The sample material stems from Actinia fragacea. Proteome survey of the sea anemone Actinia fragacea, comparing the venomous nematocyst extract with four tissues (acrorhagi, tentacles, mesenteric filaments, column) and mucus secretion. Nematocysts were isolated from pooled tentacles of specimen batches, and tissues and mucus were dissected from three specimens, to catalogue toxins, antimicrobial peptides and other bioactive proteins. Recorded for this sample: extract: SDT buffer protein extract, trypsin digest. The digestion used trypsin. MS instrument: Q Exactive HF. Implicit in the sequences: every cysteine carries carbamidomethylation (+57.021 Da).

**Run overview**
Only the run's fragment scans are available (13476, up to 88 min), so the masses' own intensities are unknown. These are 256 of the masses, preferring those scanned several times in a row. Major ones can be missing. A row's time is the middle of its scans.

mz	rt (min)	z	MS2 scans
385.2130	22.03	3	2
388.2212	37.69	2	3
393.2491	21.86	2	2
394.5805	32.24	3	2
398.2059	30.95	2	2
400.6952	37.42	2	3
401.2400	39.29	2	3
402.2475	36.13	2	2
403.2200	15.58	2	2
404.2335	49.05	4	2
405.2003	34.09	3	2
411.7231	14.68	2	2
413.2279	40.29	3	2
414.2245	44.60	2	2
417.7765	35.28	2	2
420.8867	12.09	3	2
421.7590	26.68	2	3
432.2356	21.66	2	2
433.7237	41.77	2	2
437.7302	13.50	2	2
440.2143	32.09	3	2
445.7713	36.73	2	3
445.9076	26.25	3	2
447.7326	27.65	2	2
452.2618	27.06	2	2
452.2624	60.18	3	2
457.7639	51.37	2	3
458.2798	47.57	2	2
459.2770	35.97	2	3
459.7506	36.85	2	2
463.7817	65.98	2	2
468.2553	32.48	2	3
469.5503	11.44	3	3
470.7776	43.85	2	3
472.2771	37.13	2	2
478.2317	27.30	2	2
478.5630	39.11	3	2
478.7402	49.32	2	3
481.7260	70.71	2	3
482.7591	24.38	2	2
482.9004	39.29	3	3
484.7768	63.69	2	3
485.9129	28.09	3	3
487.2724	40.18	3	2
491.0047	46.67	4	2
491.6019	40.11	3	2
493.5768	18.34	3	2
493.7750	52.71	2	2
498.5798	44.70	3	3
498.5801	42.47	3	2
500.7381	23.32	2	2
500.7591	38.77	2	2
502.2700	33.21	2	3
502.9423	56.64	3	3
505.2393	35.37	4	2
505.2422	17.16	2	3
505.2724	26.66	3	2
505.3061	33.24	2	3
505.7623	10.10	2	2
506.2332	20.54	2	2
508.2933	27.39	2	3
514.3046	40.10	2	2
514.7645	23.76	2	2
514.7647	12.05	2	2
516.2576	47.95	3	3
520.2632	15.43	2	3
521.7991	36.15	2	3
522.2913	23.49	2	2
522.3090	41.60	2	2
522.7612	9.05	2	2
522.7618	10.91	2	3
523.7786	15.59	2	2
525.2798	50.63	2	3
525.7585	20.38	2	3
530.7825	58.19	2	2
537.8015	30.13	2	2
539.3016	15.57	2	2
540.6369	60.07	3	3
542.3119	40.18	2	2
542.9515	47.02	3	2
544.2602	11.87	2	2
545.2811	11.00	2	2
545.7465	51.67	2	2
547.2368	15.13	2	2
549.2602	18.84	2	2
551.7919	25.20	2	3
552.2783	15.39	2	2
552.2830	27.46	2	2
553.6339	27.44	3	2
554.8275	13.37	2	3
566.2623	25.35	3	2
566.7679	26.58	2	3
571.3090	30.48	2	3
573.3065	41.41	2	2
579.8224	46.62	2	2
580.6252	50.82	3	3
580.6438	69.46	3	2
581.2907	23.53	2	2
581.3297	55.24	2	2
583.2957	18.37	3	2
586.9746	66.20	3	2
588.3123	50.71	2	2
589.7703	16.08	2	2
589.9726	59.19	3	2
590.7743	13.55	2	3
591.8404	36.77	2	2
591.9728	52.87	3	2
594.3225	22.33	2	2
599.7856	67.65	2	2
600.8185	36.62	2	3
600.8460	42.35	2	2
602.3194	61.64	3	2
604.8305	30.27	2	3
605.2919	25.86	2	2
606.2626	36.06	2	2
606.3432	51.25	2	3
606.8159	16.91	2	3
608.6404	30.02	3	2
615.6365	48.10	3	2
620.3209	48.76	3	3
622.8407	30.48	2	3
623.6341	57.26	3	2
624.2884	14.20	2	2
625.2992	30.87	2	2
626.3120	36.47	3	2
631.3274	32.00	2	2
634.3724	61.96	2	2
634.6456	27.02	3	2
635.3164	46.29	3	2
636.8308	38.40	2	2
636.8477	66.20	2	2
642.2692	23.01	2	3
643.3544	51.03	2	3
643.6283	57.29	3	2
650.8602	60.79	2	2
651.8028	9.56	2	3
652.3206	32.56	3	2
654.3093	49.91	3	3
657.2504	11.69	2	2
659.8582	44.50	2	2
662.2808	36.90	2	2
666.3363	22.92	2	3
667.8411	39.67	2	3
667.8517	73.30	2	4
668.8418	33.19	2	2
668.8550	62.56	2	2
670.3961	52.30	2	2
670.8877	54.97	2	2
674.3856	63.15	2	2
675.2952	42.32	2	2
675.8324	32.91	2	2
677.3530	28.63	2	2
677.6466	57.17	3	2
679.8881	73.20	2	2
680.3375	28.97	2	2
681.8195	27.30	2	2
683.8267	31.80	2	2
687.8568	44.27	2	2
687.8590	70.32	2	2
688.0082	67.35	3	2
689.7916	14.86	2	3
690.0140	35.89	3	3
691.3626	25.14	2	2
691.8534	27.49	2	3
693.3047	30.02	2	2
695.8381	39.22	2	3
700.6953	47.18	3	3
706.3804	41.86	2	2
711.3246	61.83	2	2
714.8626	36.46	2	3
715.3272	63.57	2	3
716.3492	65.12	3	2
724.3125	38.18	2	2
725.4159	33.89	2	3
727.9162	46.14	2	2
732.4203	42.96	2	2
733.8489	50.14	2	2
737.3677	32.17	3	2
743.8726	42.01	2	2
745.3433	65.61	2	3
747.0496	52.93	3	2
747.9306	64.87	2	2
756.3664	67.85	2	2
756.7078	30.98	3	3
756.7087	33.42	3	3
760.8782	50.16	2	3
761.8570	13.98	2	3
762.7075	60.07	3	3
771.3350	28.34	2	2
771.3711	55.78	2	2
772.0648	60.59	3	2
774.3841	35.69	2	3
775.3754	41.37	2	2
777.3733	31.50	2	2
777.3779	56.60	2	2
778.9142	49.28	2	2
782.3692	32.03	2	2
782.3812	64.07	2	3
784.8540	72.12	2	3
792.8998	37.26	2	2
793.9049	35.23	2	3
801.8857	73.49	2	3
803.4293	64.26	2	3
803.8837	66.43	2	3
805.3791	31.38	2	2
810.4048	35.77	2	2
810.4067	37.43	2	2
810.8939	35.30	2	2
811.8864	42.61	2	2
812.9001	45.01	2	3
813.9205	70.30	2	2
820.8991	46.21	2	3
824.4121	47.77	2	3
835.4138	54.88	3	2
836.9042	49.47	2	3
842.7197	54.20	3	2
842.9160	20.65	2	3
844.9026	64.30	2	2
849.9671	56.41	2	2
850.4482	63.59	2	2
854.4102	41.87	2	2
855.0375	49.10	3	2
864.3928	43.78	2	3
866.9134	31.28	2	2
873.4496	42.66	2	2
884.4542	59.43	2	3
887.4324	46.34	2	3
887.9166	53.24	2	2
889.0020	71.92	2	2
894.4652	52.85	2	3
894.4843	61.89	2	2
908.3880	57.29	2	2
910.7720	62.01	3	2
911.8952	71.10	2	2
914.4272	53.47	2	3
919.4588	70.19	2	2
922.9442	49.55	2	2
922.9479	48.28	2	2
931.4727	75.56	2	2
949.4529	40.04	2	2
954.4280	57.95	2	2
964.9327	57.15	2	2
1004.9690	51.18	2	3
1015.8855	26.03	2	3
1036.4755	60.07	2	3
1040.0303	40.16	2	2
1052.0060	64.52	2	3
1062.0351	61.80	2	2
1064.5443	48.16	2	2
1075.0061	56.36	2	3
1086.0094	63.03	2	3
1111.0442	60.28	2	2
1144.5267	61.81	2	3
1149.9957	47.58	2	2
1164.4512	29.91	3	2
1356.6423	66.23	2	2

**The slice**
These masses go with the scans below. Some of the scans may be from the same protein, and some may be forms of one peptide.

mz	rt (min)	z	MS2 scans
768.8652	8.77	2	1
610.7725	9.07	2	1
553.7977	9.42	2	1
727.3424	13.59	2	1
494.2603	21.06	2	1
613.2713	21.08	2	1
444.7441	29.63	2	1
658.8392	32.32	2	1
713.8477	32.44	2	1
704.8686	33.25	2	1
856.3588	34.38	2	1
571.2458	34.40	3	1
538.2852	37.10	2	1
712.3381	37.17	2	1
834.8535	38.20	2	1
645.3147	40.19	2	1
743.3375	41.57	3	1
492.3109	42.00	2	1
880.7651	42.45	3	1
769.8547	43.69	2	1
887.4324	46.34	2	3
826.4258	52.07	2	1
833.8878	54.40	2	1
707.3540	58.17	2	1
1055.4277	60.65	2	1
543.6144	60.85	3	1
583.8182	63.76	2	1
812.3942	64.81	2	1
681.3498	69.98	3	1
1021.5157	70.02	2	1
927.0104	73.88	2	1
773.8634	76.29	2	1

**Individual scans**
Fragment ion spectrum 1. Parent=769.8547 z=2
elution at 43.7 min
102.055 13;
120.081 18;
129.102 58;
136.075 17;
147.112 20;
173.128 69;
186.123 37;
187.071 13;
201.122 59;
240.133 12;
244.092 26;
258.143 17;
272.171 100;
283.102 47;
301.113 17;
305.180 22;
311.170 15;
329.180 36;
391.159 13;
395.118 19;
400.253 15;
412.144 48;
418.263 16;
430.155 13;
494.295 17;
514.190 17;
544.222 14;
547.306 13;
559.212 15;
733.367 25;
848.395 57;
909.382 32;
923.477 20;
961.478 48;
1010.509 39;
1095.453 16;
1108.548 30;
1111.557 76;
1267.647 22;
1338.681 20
Assigned peaks:
mz,ion
272.171,y2
909.382,y8
1095.453,y9
129.102,a2
136.075,immonium Y
Interpretation: VGVTSWGYACADPR
Chance of being right: 50%
Other candidates: something else (prob. 50%)
Source protein: Chymotrypsin-like elastase family member 2A (LOC116287656, A0A6P8HBZ9, Actinia tenebrosa), if the peptide is right

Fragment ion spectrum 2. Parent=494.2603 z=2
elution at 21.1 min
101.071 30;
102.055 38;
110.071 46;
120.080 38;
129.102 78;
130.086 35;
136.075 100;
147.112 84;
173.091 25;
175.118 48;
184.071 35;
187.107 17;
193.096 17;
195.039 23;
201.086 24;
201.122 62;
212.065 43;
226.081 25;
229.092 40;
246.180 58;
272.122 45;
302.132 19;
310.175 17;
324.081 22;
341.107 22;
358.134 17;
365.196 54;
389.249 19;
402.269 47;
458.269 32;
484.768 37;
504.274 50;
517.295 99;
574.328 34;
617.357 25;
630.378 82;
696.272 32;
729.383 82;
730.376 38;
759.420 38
Assigned peaks:
mz,ion
147.112,y1
246.180,y2
402.269,y4
517.295,y5
630.378,y6
759.420,y7
229.092,b2
358.134,b3
129.102,y1-H2O
130.086,y1-NH3
212.065,b2-NH3
341.107,b3-NH3
272.122,int. DGV
102.055,immonium E
Interpretation: NNEIDGVVK
Chance of being right: 99%
Other candidates: none close
Source protein: Dihydrolipoyl dehydrogenase (LOC116287806, A0A6P8H1U8, Actinia tenebrosa)

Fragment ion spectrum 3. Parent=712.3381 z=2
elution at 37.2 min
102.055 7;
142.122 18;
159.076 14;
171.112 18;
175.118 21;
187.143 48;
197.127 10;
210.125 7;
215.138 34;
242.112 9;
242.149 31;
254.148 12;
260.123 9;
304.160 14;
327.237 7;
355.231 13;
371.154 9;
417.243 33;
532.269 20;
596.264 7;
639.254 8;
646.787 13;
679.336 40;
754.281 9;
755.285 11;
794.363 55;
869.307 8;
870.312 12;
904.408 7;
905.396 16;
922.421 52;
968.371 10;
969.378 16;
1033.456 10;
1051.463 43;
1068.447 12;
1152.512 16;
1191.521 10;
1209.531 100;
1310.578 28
Assigned peaks:
mz,ion
175.118,y1
304.160,y2
417.243,y3
532.269,y4
679.336,y5
794.363,y6
922.421,y7
1051.463,y8
1152.512,y9
1209.531,y10
1310.578,y11
215.138,b2
904.408,y7-H2O
905.396,y7-NH3
1033.456,y8-H2O
1191.521,y10-H2O
596.264,y10-H2O^2+
646.787,y11-H2O^2+
197.127,b2-H2O
254.148,b3-H2O
187.143,a2
159.076,int. TG
242.112,int. TGT-H2O
260.123,int. TGT
102.055,immonium E
Interpretation: ITGTEQDFDIER
Chance of being right: 99%
Other candidates: none close
Source protein: Chymotrypsin-like elastase family member 2A (LOC116287656, A0A6P8HBZ9, Actinia tenebrosa)

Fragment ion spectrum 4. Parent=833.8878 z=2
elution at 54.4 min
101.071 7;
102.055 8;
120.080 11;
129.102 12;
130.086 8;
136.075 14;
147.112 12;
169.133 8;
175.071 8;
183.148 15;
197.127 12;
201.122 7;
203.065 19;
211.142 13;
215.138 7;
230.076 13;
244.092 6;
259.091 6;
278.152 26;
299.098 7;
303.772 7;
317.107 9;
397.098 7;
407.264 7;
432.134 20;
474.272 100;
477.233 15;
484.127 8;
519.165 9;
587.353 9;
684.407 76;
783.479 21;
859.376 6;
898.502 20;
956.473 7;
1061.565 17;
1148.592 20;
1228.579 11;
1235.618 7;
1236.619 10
Assigned peaks:
mz,ion
147.112,y1
278.152,y2
474.272,y4
587.353,y5
684.407,y6
783.479,y7
898.502,y8
1061.565,y9
1148.592,y10
1235.618,y11
203.065,b2
317.107,b3
432.134,b4
519.165,b5
129.102,y1-H2O
130.086,y1-NH3
299.098,b3-H2O
175.071,a2
169.133,int. VP-CO
183.148,int. PL-CO
197.127,int. VP
211.142,int. PL
230.076,int. DN
407.264,int. VPLP
136.075,immonium Y
1236.619,y11 13C
Interpretation: SDNDSSYDVPLPVMK
Chance of being right: 99%
Other candidates: none close
Source protein: E3 ubiquitin-protein ligase CBL (LOC116301578, A0A6P8IIG0, Actinia tenebrosa)

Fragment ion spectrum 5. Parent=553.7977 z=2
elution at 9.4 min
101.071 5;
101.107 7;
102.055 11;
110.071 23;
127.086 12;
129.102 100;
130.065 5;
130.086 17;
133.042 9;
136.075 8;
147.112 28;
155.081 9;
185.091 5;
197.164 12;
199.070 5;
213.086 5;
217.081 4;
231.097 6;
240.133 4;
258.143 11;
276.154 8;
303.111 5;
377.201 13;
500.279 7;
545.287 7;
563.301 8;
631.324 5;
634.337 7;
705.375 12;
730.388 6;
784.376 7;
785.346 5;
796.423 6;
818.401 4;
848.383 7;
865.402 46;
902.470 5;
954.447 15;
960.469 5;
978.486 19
Assigned peaks:
mz,ion
147.112,y1
276.154,y2
377.201,y3
563.301,y5
634.337,y6
705.375,y7
865.402,y8
978.486,y9
631.324,b6
730.388,b7
960.469,b9
129.102,y1-H2O
130.086,y1-NH3
258.143,y2-H2O
848.383,y8-NH3
101.107,a1
213.086,int. TE-H2O
231.097,int. TE
303.111,int. CAA
102.055,immonium E
133.042,immonium C(cam)
Interpretation: KICAASVTEK
Chance of being right: 99%
Other candidates: none close
Source protein: Collagen alpha-4(VI) chain-like isoform X1 (LOC116298306, A0A6P8I1Z3, Actinia tenebrosa)

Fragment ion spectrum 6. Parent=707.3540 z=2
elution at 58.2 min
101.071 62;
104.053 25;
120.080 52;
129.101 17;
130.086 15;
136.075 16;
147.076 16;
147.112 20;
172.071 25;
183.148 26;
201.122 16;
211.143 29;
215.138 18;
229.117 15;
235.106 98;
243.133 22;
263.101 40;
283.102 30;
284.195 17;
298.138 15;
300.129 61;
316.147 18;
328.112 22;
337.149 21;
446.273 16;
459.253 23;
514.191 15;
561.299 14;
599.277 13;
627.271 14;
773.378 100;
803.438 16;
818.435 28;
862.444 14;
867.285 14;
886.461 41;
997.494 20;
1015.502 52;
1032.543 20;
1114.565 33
Assigned peaks:
mz,ion
147.112,y1
446.273,y3
561.299,y4
773.378,y6
886.461,y7
1015.502,y8
1114.565,y9
172.071,b2
300.129,b3
129.101,y1-H2O
130.086,y1-NH3
997.494,y8-H2O
283.102,b3-NH3
328.112,int. PDD
514.191,int. PDDW
627.271,int. PDDWL
101.071,immonium Q
Interpretation: GNQVELPDDWLK
Chance of being right: 99%
Other candidates: none close
Source protein: Alpha-1,4 glucan phosphorylase (LOC116296092, A0A6P8HU41, Actinia tenebrosa)

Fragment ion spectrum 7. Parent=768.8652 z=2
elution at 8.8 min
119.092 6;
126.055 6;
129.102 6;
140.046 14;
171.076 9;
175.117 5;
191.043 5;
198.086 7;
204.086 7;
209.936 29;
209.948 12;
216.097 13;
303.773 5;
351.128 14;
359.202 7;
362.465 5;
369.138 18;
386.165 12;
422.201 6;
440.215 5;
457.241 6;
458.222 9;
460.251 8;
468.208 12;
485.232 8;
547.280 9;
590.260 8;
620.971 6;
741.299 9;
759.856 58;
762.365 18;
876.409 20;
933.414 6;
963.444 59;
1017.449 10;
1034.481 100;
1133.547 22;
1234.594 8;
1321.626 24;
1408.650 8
Assigned peaks:
mz,ion
175.117,y1
359.202,y3
460.251,y4
547.280,y5
762.365,y7
876.409,y8
963.444,y9
1034.481,y10
1133.547,y11
1234.594,y12
1321.626,y13
1408.650,y14
216.097,b2
1017.449,y10-NH3
198.086,b2-H2O
386.165,b4-H2O
485.232,b5-H2O
759.856,precursor-H2O^2+
Interpretation: QSSTVASNSQSTSPR
Chance of being right: 99%
Other candidates: none close
Source protein: Chromodomain-helicase-DNA-binding protein 4-like (LOC116305535, A0A6P8IZH3, Actinia tenebrosa)

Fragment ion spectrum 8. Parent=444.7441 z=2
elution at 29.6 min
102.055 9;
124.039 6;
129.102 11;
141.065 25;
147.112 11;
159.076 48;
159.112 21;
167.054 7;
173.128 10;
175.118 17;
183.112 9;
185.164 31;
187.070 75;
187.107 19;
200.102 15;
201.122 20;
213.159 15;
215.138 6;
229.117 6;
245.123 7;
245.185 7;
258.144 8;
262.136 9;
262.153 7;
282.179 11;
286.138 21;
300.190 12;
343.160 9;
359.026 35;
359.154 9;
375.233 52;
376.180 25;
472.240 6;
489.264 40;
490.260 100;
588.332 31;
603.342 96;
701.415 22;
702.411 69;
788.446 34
Assigned peaks:
mz,ion
175.118,y1
262.153,y2
375.233,y3
490.260,y4
603.342,y5
702.411,y6
187.070,b2
286.138,b3
245.123,y2-NH3
159.076,a2
258.144,a3
173.128,int. LS-CO
183.112,int. LS-H2O
185.164,int. VI-CO
201.122,int. LS
213.159,int. VI
229.117,int. EV
102.055,immonium E
Interpretation: GEVIDLSR
Chance of being right: 99%
Other candidates: none close
Source protein: Proteasomal ubiquitin receptor ADRM1-A-like isoform X1 (LOC116292149, A0A6P8HFS6, Actinia tenebrosa)

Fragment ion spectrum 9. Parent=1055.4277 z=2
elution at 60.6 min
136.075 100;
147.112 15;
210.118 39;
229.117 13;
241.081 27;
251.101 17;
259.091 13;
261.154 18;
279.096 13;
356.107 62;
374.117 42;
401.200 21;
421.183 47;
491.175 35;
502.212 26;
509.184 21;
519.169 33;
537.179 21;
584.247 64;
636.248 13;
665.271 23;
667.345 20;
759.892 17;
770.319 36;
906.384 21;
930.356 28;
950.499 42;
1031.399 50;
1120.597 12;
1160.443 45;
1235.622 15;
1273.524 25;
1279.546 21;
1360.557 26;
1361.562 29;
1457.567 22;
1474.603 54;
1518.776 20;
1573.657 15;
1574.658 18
Assigned peaks:
mz,ion
147.112,y1
261.154,y2
421.183,y3
584.247,y4
770.319,y5
930.356,y6
1031.399,y7
1160.443,y8
1273.524,y9
1360.557,y10
1474.603,y11
1573.657,y12
259.091,b2
374.117,b3
537.179,b4
636.248,b5
1457.567,y11-NH3
241.081,b2-H2O
356.107,b3-H2O
519.169,b4-H2O
509.184,a4
251.101,int. DY-CO
279.096,int. DY
136.075,immonium Y
1361.562,y10 13C
1574.658,y12 13C
Interpretation: EEDYVNSLETCWYCNK
Chance of being right: 99%
Other candidates: none close
Source protein: Zyxin (LOC116286839, A0A6P8H1K7, Actinia tenebrosa)

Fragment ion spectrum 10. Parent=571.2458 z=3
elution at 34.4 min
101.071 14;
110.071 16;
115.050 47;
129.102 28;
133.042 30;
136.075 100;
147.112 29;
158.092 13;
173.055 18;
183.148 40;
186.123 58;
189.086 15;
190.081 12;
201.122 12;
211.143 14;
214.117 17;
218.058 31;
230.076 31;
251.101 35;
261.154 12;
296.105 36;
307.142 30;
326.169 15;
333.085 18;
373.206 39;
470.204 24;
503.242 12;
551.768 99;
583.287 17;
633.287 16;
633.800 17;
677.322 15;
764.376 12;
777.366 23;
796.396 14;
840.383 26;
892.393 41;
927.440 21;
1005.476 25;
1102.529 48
Assigned peaks:
mz,ion
147.112,y1
307.142,y2
470.204,y3
583.287,y4
777.366,y6
892.393,y7
1005.476,y8
503.242,y8^2+
1102.529,y9
551.768,y9^2+
115.050,b2
230.076,b3
129.102,y1-H2O
173.055,int. GD
183.148,int. PL-CO
211.143,int. PL
218.058,int. GC
326.169,int. PLD
333.085,int. DGC
110.071,immonium H
133.042,immonium C(cam)
136.075,immonium Y
Interpretation: GGDGCYPLDGHLYCK
Chance of being right: 99%
Other candidates: none close
Source protein: Zyxin (LOC116286839, A0A6P8H1K7, Actinia tenebrosa)

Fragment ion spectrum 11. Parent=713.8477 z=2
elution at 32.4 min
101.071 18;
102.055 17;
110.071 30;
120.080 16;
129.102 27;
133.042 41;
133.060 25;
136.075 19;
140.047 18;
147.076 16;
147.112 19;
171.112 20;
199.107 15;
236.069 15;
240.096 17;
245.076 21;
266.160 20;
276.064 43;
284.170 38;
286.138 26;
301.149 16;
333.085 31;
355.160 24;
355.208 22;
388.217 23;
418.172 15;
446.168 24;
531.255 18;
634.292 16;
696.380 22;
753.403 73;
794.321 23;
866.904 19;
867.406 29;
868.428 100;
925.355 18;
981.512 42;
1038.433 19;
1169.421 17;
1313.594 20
Assigned peaks:
mz,ion
147.112,y1
284.170,y2
355.208,y3
696.380,y6
753.403,y7
868.428,y8
981.512,y9
1313.594,y12
171.112,b2
286.138,b3
446.168,b4
129.102,y1-H2O
266.160,y2-H2O
418.172,a4
276.064,int. DC
333.085,int. GDC
110.071,immonium H
133.042,immonium C(cam)
Interpretation: IGDCIDGPMLAHK
Chance of being right: 99%
Other candidates: none close
Source protein: Dihydrolipoyl dehydrogenase (LOC116287806, A0A6P8H1U8, Actinia tenebrosa)

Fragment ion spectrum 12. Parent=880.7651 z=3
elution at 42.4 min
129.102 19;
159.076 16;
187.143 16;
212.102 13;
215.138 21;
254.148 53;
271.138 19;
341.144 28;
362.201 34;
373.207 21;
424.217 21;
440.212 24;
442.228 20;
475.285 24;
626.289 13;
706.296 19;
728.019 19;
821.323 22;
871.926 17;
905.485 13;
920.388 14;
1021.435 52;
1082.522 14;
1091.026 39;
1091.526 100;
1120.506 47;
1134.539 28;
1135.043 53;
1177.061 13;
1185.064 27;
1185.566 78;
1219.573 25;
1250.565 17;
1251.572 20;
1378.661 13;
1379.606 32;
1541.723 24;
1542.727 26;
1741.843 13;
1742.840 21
Assigned peaks:
mz,ion
362.201,y3
475.285,y4
905.485,y8
1250.565,y11
1378.661,y12
1541.723,y13
1741.843,y15
1091.026,y19^2+
1134.539,y20^2+
1185.064,y21^2+
159.076,b2
373.207,b4
129.102,y1-H2O
254.148,b3-H2O
442.228,b5-H2O
1082.522,b11-NH3
341.144,int. PNE
440.212,int. PNEV
1091.526,y19^2+ 13C
1135.043,y20^2+ 13C
1251.572,y11 13C
1542.727,y13 13C
1742.840,y15 13C
Interpretation: GTITSPNEVTVYKDDDTTEVINTK
Chance of being right: 90%
Other candidates: none close
Source protein: Dihydrolipoyl dehydrogenase (LOC116287806, A0A6P8H1U8, Actinia tenebrosa)

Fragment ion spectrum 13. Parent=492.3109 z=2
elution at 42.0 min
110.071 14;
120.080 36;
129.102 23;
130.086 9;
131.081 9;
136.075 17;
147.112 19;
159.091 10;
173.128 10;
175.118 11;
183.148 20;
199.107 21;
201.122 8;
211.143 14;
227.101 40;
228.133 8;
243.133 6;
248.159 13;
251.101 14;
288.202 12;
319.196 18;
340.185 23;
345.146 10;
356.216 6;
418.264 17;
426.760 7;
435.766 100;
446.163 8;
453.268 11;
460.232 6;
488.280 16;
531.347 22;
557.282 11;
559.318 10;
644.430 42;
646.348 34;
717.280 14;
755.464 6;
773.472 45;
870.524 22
Assigned peaks:
mz,ion
147.112,y1
248.159,y2
319.196,y3
418.264,y4
531.347,y5
644.430,y6
773.472,y7
870.524,y8
435.766,y8^2+
211.143,b2
340.185,b3
453.268,b4
129.102,y1-H2O
130.086,y1-NH3
201.122,y4-NH3^2+
755.464,y7-H2O
426.760,y8-H2O^2+
183.148,a2
199.107,int. PE-CO
227.101,int. PE
243.133,int. EI
356.216,int. EII
Interpretation: LPEIIVATK
Chance of being right: 99%
Other candidates: none close
Source protein: D-lactate dehydrogenase (cytochrome) (LOC116286728, A0A6P8GY31, Actinia tenebrosa)

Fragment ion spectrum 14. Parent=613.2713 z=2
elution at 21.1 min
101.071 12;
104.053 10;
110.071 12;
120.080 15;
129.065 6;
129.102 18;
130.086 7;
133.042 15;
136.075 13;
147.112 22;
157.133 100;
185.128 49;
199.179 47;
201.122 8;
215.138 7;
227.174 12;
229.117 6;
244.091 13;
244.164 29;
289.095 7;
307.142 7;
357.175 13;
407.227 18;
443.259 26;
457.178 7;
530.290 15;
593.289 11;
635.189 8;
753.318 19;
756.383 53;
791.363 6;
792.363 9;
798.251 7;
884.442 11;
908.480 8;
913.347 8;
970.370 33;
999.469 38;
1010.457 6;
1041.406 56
Assigned peaks:
mz,ion
147.112,y1
244.164,y2
407.227,y3
593.289,y5
753.318,y6
913.347,y7
457.178,y7^2+
970.370,y8
1041.406,y9
185.128,b2
129.102,y1-H2O
130.086,y1-NH3
157.133,a2
101.071,int. AG-CO
129.065,int. AG
289.095,int. AGC
133.042,immonium C(cam)
136.075,immonium Y
Interpretation: AIAGCCADYPK
Chance of being right: 99%
Other candidates: none close
Source protein: Uncharacterized protein LOC116307656 (LOC116307656, A0A6P8J2K8, Actinia tenebrosa)

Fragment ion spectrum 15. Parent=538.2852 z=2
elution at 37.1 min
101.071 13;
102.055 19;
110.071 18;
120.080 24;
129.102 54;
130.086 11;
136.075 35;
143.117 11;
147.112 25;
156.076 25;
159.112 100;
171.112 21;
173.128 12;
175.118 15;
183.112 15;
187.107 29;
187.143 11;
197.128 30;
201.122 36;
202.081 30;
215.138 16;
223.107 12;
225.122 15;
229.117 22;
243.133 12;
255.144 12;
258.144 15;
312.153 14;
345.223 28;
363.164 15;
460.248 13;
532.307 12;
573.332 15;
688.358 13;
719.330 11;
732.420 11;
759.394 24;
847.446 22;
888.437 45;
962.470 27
Assigned peaks:
mz,ion
147.112,y1
532.307,y5
732.420,y7
847.446,y8
962.470,y9
229.117,b2
129.102,y1-H2O
130.086,y1-NH3
258.144,y5-NH3^2+
201.122,a2
Interpretation: LDDSLSNALK
Chance of being right: 99%
Other candidates: none close
Source protein: Uncharacterized protein LOC116307656 (LOC116307656, A0A6P8J2K8, Actinia tenebrosa)

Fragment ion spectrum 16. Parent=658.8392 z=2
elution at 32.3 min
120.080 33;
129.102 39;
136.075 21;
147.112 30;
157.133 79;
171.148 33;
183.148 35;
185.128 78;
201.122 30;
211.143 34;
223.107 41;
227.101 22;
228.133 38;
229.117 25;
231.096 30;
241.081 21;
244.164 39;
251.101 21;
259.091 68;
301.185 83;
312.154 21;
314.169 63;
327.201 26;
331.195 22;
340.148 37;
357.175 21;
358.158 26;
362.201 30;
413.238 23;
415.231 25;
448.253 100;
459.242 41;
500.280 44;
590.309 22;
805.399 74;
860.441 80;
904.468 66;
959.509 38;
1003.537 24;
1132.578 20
Assigned peaks:
mz,ion
147.112,y1
362.201,y3
590.309,y5
860.441,y8
959.509,y9
259.091,b2
358.158,b3
129.102,y1-H2O
241.081,b2-H2O
340.148,b3-H2O
231.096,a2
Interpretation: EEVVGNVDITNK
Chance of being right: 99%
Other candidates: none close
Source protein: Alpha-adducin-like (LOC116291292, A0A6P8HNR1, Actinia tenebrosa)

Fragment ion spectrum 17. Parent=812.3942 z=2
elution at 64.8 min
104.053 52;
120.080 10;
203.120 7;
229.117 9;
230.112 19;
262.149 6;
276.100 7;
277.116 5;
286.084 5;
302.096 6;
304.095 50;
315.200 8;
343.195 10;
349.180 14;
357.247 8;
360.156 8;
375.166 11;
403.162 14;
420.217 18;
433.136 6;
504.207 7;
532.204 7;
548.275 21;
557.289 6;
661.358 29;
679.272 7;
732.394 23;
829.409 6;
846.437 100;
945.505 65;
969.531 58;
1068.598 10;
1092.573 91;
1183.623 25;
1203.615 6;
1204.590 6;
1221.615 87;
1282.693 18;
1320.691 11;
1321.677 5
Assigned peaks:
mz,ion
262.149,y2
349.180,y3
420.217,y4
548.275,y5
661.358,y6
732.394,y7
846.437,y8
945.505,y9
1092.573,y10
1221.615,y11
1320.691,y12
304.095,b3
403.162,b4
532.204,b5
679.272,b6
829.409,y8-NH3
1203.615,y11-H2O
1204.590,y11-NH3
286.084,b3-H2O
276.100,a3
375.166,a4
504.207,a5
229.117,int. VE
277.116,int. EF
360.156,int. MVE
104.053,immonium M
120.080,immonium F
Interpretation: GDMVEFVNALQASSR
Chance of being right: 99%
Other candidates: none close
Source protein: Proteasomal ubiquitin receptor ADRM1-A-like isoform X1 (LOC116292149, A0A6P8HFS6, Actinia tenebrosa)
Likely co-fragmented peptide: TGAIVDVPVGEELLGR (2+), giving b3 230.112, b4 343.195, b6 557.289, y9 969.531, y10 1068.598, y11 1183.623, y12 1282.693

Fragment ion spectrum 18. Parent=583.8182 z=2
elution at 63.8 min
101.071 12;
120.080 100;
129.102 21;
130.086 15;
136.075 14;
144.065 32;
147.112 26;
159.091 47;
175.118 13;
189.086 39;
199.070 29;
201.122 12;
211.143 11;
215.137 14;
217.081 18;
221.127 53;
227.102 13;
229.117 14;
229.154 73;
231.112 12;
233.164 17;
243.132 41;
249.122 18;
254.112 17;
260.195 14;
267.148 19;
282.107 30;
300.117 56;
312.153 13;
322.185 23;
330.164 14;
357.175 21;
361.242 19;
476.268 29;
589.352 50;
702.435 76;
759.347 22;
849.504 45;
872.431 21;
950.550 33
Assigned peaks:
mz,ion
147.112,y1
260.195,y2
361.242,y3
476.268,y4
589.352,y5
702.435,y6
849.504,y7
950.550,y8
217.081,b2
129.102,y1-H2O
130.086,y1-NH3
199.070,b2-H2O
300.117,b3-H2O
189.086,a2
201.122,int. LD-CO
215.137,int. TL
221.127,int. TF-CO
229.117,int. LD
231.112,int. TF-H2O
249.122,int. TF
312.153,int. LDT-H2O
330.164,int. LDT
120.080,immonium F
Interpretation: DTTFILDTLK
Chance of being right: 99%
Other candidates: none close
Source protein: E1 ubiquitin-activating enzyme (LOC116294644, A0A6P8HP33, Actinia tenebrosa)

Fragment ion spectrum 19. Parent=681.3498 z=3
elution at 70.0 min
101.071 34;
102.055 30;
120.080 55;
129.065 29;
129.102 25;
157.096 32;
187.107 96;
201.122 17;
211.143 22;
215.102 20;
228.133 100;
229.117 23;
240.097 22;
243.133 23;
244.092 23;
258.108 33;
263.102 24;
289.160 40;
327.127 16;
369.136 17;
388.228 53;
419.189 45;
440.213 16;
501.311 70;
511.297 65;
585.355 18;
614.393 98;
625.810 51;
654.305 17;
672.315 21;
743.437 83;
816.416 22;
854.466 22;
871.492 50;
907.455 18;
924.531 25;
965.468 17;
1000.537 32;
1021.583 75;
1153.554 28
Assigned peaks:
mz,ion
289.160,y2
388.228,y3
501.311,y4
614.393,y5
743.437,y6
871.492,y7
1000.537,y8
215.102,b2
672.315,b6
854.466,y7-NH3
654.305,b6-H2O
187.107,a2
201.122,int. DL-CO
229.117,int. DL
240.097,int. EQ-H2O
243.133,int. LE
244.092,int. EN
258.108,int. EQ
101.071,immonium Q
102.055,immonium E
Interpretation: VDLENTLEQEQELLVNR
Chance of being right: 99%
Other candidates: none close
Source protein: Coiled-coil domain-containing protein 6-like isoform X1 (LOC116288237, A0A6P8H624, Actinia tenebrosa)

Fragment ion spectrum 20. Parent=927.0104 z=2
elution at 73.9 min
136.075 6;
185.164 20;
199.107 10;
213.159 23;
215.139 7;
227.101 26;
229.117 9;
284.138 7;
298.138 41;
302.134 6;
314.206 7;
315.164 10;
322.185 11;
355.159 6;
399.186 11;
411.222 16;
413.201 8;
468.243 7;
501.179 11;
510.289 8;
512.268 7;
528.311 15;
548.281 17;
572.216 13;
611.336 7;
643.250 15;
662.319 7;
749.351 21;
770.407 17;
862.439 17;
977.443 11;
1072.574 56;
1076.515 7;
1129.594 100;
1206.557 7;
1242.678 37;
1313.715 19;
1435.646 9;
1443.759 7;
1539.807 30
Assigned peaks:
mz,ion
322.185,y2
548.281,y4
662.319,y5
749.351,y6
862.439,y7
1072.574,y9
1129.594,y10
1242.678,y11
1313.715,y12
1539.807,y14
770.407,y14^2+
213.159,b2
314.206,b3
611.336,b6
185.164,a2
199.107,int. TP
215.139,int. LT
227.101,int. PE
298.138,int. PEA
315.164,int. LSN
399.186,int. TPEA
411.222,int. PEAL
468.243,int. PEALG
Interpretation: VLTPEALGPLLSNPEFR
Chance of being right: 99%
Other candidates: none close
Source protein: Proteasomal ubiquitin receptor ADRM1-A-like isoform X1 (LOC116292149, A0A6P8HFS6, Actinia tenebrosa)

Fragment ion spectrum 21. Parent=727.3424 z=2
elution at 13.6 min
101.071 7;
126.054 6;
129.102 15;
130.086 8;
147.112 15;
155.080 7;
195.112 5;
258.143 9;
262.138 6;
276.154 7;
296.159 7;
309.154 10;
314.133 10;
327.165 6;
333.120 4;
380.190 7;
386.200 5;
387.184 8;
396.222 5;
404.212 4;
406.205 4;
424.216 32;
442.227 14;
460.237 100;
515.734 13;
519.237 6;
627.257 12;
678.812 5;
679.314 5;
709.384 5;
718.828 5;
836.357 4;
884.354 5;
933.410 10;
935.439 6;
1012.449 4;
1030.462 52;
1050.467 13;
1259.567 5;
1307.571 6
Assigned peaks:
mz,ion
147.112,y1
276.154,y2
404.212,y3
519.237,y4
836.357,y7
933.410,y8
1030.462,y9
515.734,y9^2+
1259.567,y11
678.812,y12^2+
195.112,b2
296.159,b3
424.216,b4
935.439,b9
1050.467,b10
1307.571,b12
129.102,y1-H2O
130.086,y1-NH3
258.143,y2-H2O
386.200,y3-H2O
387.184,y3-NH3
1012.449,y9-H2O
406.205,b4-H2O
396.222,a4
718.828,precursor-NH3^2+
309.154,int. PTQ-H2O
327.165,int. PTQ
627.257,int. PPSTED
101.071,immonium Q
679.314,y12^2+ 13C
Interpretation: PPTQPPSTEDQEK
Chance of being right: 99%
Other candidates: none close
Source protein: Vacuolar protein sorting-associated protein 35 (LOC116306444, A0A6P8IYX6, Actinia tenebrosa)

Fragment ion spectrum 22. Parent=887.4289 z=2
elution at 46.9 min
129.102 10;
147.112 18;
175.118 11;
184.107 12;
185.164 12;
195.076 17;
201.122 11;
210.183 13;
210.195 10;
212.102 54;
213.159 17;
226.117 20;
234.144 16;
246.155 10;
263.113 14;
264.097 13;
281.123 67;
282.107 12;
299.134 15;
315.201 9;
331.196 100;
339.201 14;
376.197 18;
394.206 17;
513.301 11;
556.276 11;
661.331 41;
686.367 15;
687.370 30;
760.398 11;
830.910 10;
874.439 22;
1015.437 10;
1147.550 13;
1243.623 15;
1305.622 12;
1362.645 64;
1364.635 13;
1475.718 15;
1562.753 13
Assigned peaks:
mz,ion
147.112,y1
234.144,y2
331.196,y3
661.331,y6
760.398,y7
874.439,y8
1147.550,y10
1305.622,y12
1362.645,y13
1475.718,y14
1562.753,y15
212.102,b2
299.134,b3
129.102,y1-H2O
195.076,b2-NH3
281.123,b3-H2O
282.107,b3-NH3
394.206,b4-H2O
184.107,a2
201.122,int. SL
Interpretation: NPSLGGTCLNVGCIPSK
Chance of being right: 90%
Other candidates: none close
Source protein: Dihydrolipoyl dehydrogenase (LOC116287806, A0A6P8H1U8, Actinia tenebrosa)

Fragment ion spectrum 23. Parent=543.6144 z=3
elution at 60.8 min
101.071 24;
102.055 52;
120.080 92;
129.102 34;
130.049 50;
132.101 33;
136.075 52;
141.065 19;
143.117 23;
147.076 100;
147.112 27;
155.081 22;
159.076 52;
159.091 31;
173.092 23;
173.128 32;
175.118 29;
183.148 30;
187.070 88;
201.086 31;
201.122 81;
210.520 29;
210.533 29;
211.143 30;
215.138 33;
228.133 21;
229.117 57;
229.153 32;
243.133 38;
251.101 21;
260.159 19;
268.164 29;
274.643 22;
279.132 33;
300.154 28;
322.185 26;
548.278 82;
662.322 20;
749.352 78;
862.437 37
Assigned peaks:
mz,ion
175.118,y1
322.185,y2
548.278,y4
274.643,y4^2+
662.322,y5
749.352,y6
862.437,y7
187.070,b2
159.076,a2
268.164,int. LGP
102.055,immonium E
120.080,immonium F
Interpretation: GEEALGPLLSNPEFR
Chance of being right: 99%
Other candidates: none close
Source protein: a variant or close relative of Proteasomal ubiquitin receptor ADRM1-A-like isoform X1 (LOC116292149, A0A6P8HFS6, Actinia tenebrosa)

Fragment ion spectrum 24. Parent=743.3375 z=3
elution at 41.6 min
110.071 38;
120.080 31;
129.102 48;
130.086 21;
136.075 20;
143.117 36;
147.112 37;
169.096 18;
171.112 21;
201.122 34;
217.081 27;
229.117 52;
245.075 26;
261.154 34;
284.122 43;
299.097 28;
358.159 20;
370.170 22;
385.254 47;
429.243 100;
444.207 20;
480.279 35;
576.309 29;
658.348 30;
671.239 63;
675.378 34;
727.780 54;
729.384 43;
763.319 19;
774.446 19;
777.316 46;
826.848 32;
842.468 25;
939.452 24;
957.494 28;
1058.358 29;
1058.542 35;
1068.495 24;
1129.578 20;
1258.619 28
Assigned peaks:
mz,ion
147.112,y1
261.154,y2
429.243,y4
576.309,y5
675.378,y6
774.446,y7
245.075,b2
1058.358,b8
671.239,b11^2+
727.780,b12^2+
777.316,b13^2+
826.848,b14^2+
129.102,y1-H2O
130.086,y1-NH3
658.348,y6-NH3
217.081,a2
169.096,int. PA
201.122,int. DL-CO
229.117,int. DL
284.122,int. PAD
110.071,immonium H
120.080,immonium F
136.075,immonium Y
Interpretation: DESYHECHPADLVVFPANK
Chance of being right: 99%
Other candidates: none close
Source protein: D-lactate dehydrogenase (cytochrome) (LOC116286728, A0A6P8GY31, Actinia tenebrosa)

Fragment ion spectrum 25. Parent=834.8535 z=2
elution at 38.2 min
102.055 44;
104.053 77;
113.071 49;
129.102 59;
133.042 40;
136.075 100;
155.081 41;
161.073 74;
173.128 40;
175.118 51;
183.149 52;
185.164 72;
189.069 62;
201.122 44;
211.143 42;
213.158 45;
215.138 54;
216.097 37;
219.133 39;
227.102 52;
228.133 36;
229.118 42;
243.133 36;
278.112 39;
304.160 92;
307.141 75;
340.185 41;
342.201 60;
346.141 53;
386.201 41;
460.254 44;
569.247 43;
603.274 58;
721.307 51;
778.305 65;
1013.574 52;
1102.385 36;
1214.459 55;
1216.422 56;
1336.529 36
Assigned peaks:
mz,ion
307.141,y2
1102.385,y9
1216.422,y10
778.305,y13^2+
211.143,b2
340.185,b3
129.102,y1-H2O
183.149,a2
102.055,immonium E
133.042,immonium C(cam)
Interpretation: IPEINGCSNDFDCK
Chance of being right: 99%
Other candidates: none close
Source protein: Collagen alpha-4(VI) chain-like isoform X1 (LOC116298306, A0A6P8I1Z3, Actinia tenebrosa)

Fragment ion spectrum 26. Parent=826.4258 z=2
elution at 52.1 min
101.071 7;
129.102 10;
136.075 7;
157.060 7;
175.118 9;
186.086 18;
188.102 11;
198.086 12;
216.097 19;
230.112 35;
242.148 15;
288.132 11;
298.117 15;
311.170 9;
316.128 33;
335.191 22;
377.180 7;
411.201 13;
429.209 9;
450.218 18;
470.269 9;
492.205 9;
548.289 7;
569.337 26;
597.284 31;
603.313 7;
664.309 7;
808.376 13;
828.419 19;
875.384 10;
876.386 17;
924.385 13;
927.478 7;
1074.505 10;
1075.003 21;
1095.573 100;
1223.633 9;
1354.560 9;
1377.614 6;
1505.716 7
Assigned peaks:
mz,ion
175.118,y1
470.269,y4
569.337,y5
828.419,y8
927.478,y9
1095.573,y11
548.289,y11^2+
1223.633,y12
316.128,b2
429.209,b3
603.313,y12-H2O^2+
298.117,b2-H2O
411.201,b3-H2O
288.132,a2
242.148,int. LQ
101.071,immonium Q
Interpretation: EWLQPAVSGDVPTPR
Chance of being right: 99%
Other candidates: none close
Source protein: Tip elongation aberrant protein 1-like (LOC116299858, A0A6P8IDM7, Actinia tenebrosa)

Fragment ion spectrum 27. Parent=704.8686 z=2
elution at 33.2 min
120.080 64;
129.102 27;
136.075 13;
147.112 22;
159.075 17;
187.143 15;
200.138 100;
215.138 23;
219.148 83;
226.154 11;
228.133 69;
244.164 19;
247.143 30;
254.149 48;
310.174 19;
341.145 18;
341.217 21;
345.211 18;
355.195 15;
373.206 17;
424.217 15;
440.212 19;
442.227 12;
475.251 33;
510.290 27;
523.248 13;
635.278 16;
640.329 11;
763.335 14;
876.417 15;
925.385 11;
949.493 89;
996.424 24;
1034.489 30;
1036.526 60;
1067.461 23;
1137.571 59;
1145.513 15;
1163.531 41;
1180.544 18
Compared with scan 12, the neutral mass is about 1231.55 Da lighter. Shared peaks include scan 12's b2 and b4. Moved by the same mass, divided by the ion's charge: that scan's y12 to 147.112 (y1 here), y13 to 310.174 (y2 here), y15 to 510.290 (y4 here), y19^2+ to 475.251 (y8^2+ here).
Assigned peaks:
mz,ion
147.112,y1
310.174,y2
510.290,y4
949.493,y8
475.251,y8^2+
1036.526,y9
1137.571,y10
159.075,b2
373.206,b4
129.102,y1-H2O
254.149,b3-H2O
355.195,b4-H2O
442.227,b5-H2O
244.164,a3
345.211,a4
341.145,int. PNE
440.212,int. PNEV
640.329,int. PNEVTV
136.075,immonium Y
Interpretation: GTITSPNEVTVYK
Chance of being right: 99%
Other candidates: none close
Source protein: Dihydrolipoyl dehydrogenase (LOC116287806, A0A6P8H1U8, Actinia tenebrosa)

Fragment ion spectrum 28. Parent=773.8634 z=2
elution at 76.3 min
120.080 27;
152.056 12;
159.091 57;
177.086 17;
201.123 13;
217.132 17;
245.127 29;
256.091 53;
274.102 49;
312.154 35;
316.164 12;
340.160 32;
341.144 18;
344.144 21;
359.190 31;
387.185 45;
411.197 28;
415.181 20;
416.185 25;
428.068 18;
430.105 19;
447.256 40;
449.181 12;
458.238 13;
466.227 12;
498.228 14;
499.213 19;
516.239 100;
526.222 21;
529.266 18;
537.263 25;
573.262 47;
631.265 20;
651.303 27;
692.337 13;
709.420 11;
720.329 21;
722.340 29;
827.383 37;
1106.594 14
Assigned peaks:
mz,ion
177.086,y2
516.239,y6
631.265,y7
827.383,y9
274.102,b3
387.185,b4
573.262,b5
720.329,b6
498.228,y6-H2O
499.213,y6-NH3
256.091,b3-H2O
359.190,a4
692.337,a6
217.132,int. FP-CO
245.127,int. FP
312.154,int. PVD
340.160,int. PGAN
341.144,int. DPGA
411.197,int. PGANA
458.238,int. TGLW
466.227,int. PVDPG
537.263,int. PVDPGA
120.080,immonium F
159.091,immonium W
Interpretation: DTGLWFPVDPGANAS
Chance of being right: 99%
Other candidates: none close
Source protein: D-lactate dehydrogenase (cytochrome) (LOC116286728, A0A6P8GY31, Actinia tenebrosa)

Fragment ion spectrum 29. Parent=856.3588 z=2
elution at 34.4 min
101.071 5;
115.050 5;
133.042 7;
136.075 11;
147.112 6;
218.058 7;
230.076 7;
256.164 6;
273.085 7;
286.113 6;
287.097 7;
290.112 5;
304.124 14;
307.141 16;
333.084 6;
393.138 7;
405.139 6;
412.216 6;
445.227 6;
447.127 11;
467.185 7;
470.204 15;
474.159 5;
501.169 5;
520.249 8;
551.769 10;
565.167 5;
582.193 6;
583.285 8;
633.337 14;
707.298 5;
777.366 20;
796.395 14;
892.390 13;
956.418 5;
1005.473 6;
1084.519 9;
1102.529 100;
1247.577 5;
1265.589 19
Same neutral mass as scan 10, in a different charge state and at about the same time. Recurring here: that scan's y2, y3, y4, y6, y7, y8, y9 and y9^2+.
Assigned peaks:
mz,ion
147.112,y1
307.141,y2
470.204,y3
583.285,y4
777.366,y6
892.390,y7
1005.473,y8
1102.529,y9
551.769,y9^2+
1265.589,y10
115.050,b2
230.076,b3
287.097,b4
447.127,b5
290.112,y2-NH3
1084.519,y9-H2O
1247.577,y10-H2O
218.058,int. GC
333.084,int. DGC
520.249,int. PLDGH
133.042,immonium C(cam)
136.075,immonium Y
Interpretation: GGDGCYPLDGHLYCK
Chance of being right: 90%
Other candidates: none close
Source protein: Zyxin (LOC116286839, A0A6P8H1K7, Actinia tenebrosa)

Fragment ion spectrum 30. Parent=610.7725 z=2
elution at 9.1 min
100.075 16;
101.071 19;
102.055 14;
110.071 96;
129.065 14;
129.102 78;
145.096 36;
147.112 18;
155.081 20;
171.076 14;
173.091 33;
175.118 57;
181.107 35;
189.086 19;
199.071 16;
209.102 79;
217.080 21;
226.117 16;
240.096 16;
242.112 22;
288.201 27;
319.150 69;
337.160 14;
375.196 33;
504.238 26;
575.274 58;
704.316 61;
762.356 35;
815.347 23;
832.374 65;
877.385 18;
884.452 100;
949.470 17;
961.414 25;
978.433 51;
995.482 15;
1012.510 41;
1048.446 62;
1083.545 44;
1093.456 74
Assigned peaks:
mz,ion
175.118,y1
375.196,y3
504.238,y4
575.274,y5
704.316,y6
832.374,y7
961.414,y8
1048.446,y9
173.091,b2
815.347,y7-NH3
155.081,b2-H2O
242.112,b3-H2O
145.096,a2
101.071,immonium Q
102.055,immonium E
Interpretation: ATSEQEAEAER
Chance of being right: 99%
Other candidates: none close
Source protein: E1 ubiquitin-activating enzyme (LOC116294644, A0A6P8HP33, Actinia tenebrosa)

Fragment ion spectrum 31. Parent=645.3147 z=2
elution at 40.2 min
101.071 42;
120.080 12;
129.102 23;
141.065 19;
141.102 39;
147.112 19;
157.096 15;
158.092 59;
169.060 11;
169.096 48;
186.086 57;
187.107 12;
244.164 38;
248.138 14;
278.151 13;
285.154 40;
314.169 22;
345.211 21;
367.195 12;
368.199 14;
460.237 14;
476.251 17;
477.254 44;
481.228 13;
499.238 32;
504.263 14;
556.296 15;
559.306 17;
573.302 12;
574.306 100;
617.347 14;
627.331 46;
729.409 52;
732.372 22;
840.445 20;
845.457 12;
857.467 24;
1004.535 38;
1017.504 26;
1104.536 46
Assigned peaks:
mz,ion
147.112,y1
504.263,y4
617.347,y5
732.372,y6
845.457,y7
1017.504,y9
1104.536,y10
186.086,b2
129.102,y1-H2O
169.060,b2-NH3
158.092,a2
Interpretation: NASGDIDIDEIK
Chance of being right: 99%
Other candidates: none close
Source protein: E1 ubiquitin-activating enzyme (LOC116294644, A0A6P8HP33, Actinia tenebrosa)

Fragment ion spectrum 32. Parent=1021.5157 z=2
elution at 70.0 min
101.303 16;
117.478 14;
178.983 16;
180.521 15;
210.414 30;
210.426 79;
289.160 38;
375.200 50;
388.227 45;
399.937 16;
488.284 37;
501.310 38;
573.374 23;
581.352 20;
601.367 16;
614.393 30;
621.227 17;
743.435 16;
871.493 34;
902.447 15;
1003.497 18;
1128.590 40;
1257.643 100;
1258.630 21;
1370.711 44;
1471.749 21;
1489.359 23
Same neutral mass as scan 19, at another charge and at about the same time. The peaks in common include that scan's y2, y3, y4, y5, y6 and y7.
Assigned peaks:
mz,ion
289.160,y2
388.227,y3
501.310,y4
614.393,y5
743.435,y6
871.493,y7
1128.590,y9
1257.643,y10
1370.711,y11
1471.749,y12
Interpretation: VDLENTLEQEQELLVNR
Chance of being right: 90%
Other candidates: none close
Source protein: Coiled-coil domain-containing protein 6-like isoform X1 (LOC116288237, A0A6P8H624, Actinia tenebrosa)

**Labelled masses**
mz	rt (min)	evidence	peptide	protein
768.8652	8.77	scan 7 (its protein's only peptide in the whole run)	QSSTVASNSQSTSPR	Chromodomain-helicase-DNA-binding protein 4-like (A0A6P8IZH3) (rests on one peptide)
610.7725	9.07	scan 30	ATSEQEAEAER	E1 ubiquitin-activating enzyme (A0A6P8HP33)
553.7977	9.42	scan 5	KICAASVTEK	Collagen alpha-4(VI) chain-like isoform X1 (A0A6P8I1Z3)
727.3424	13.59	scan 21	PPTQPPSTEDQEK	Vacuolar protein sorting-associated protein 35 (A0A6P8IYX6)
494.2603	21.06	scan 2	NNEIDGVVK	Dihydrolipoyl dehydrogenase (A0A6P8H1U8)
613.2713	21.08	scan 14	AIAGCCADYPK	Uncharacterized protein LOC116307656 (A0A6P8J2K8)
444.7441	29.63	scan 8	GEVIDLSR	Proteasomal ubiquitin receptor ADRM1-A-like isoform X1 (A0A6P8HFS6)
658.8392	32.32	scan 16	EEVVGNVDITNK	Alpha-adducin-like (A0A6P8HNR1)
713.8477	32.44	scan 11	IGDCIDGPMLAHK	Dihydrolipoyl dehydrogenase (A0A6P8H1U8)
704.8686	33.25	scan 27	GTITSPNEVTVYK	Dihydrolipoyl dehydrogenase (A0A6P8H1U8)
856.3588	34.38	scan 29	GGDGCYPLDGHLYCK	Zyxin (A0A6P8H1K7)
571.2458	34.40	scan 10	GGDGCYPLDGHLYCK	Zyxin (A0A6P8H1K7)
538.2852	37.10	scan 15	LDDSLSNALK	Uncharacterized protein LOC116307656 (A0A6P8J2K8)
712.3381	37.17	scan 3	ITGTEQDFDIER	Chymotrypsin-like elastase family member 2A (A0A6P8HBZ9)
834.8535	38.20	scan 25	IPEINGCSNDFDCK	Collagen alpha-4(VI) chain-like isoform X1 (A0A6P8I1Z3)
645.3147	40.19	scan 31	NASGDIDIDEIK	E1 ubiquitin-activating enzyme (A0A6P8HP33)
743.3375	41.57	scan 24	DESYHECHPADLVVFPANK	D-lactate dehydrogenase (cytochrome) (A0A6P8GY31)
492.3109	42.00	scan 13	LPEIIVATK	D-lactate dehydrogenase (cytochrome) (A0A6P8GY31)
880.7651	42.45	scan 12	GTITSPNEVTVYKDDDTTEVINTK	Dihydrolipoyl dehydrogenase (A0A6P8H1U8)
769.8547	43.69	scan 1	VGVTSWGYACADPR (uncertain)	Chymotrypsin-like elastase family member 2A (A0A6P8HBZ9), if the peptide is right
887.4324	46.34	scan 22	NPSLGGTCLNVGCIPSK	Dihydrolipoyl dehydrogenase (A0A6P8H1U8)
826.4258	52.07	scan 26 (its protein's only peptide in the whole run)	EWLQPAVSGDVPTPR	Tip elongation aberrant protein 1-like (A0A6P8IDM7) (rests on one peptide)
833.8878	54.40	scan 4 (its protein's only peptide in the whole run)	SDNDSSYDVPLPVMK	E3 ubiquitin-protein ligase CBL (A0A6P8IIG0) (rests on one peptide)
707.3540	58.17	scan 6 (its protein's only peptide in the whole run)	GNQVELPDDWLK	Alpha-1,4 glucan phosphorylase (A0A6P8HU41) (rests on one peptide)
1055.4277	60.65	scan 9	EEDYVNSLETCWYCNK	Zyxin (A0A6P8H1K7)
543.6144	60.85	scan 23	GEEALGPLLSNPEFR	a variant or close relative of Proteasomal ubiquitin receptor ADRM1-A-like isoform X1 (A0A6P8HFS6)
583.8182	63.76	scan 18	DTTFILDTLK	E1 ubiquitin-activating enzyme (A0A6P8HP33)
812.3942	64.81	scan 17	GDMVEFVNALQASSR	Proteasomal ubiquitin receptor ADRM1-A-like isoform X1 (A0A6P8HFS6)
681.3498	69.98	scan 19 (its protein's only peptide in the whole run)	VDLENTLEQEQELLVNR	Coiled-coil domain-containing protein 6-like isoform X1 (A0A6P8H624) (rests on one peptide)
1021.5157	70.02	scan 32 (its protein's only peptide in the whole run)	VDLENTLEQEQELLVNR	Coiled-coil domain-containing protein 6-like isoform X1 (A0A6P8H624) (rests on one peptide)
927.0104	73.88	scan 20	VLTPEALGPLLSNPEFR	Proteasomal ubiquitin receptor ADRM1-A-like isoform X1 (A0A6P8HFS6)
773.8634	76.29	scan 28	DTGLWFPVDPGANAS	D-lactate dehydrogenase (cytochrome) (A0A6P8GY31)

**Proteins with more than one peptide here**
- Scans 2, 11, 12, 22 and 27: 5 peptides of Dihydrolipoyl dehydrogenase (LOC116287806, A0A6P8H1U8, Actinia tenebrosa). These scans cover residues 75-91, 156-179, 355-367 and 434-442 of its 511 residues.
- Scans 5 and 25: 2 peptides of Collagen alpha-4(VI) chain-like isoform X1 (LOC116298306, A0A6P8I1Z3, Actinia tenebrosa). These scans cover residues 71-80 and 107-120 of its 1912 residues.
- Scans 8, 17, 20 and 23: 4 peptides of Proteasomal ubiquitin receptor ADRM1-A-like isoform X1 (LOC116292149, A0A6P8HFS6, Actinia tenebrosa) or of its close relatives.
- Scans 9, 10 and 29: 2 peptides of Zyxin (LOC116286839, A0A6P8H1K7, Actinia tenebrosa). These scans cover residues 151-166 and 266-280 of its 305 residues.
- Scans 13, 24 and 28: 3 peptides of D-lactate dehydrogenase (cytochrome) (LOC116286728, A0A6P8GY31, Actinia tenebrosa). These scans cover residues 68-86, 160-174 and 249-257 of its 360 residues.
- Scans 14 and 15: 2 peptides of Uncharacterized protein LOC116307656 (LOC116307656, A0A6P8J2K8, Actinia tenebrosa). These scans cover residues 128-138 and 281-290 of its 351 residues.
- Scans 18, 30 and 31: 3 peptides of E1 ubiquitin-activating enzyme (LOC116294644, A0A6P8HP33, Actinia tenebrosa). These scans cover residues 786-795 and 811-833 of its 1063 residues.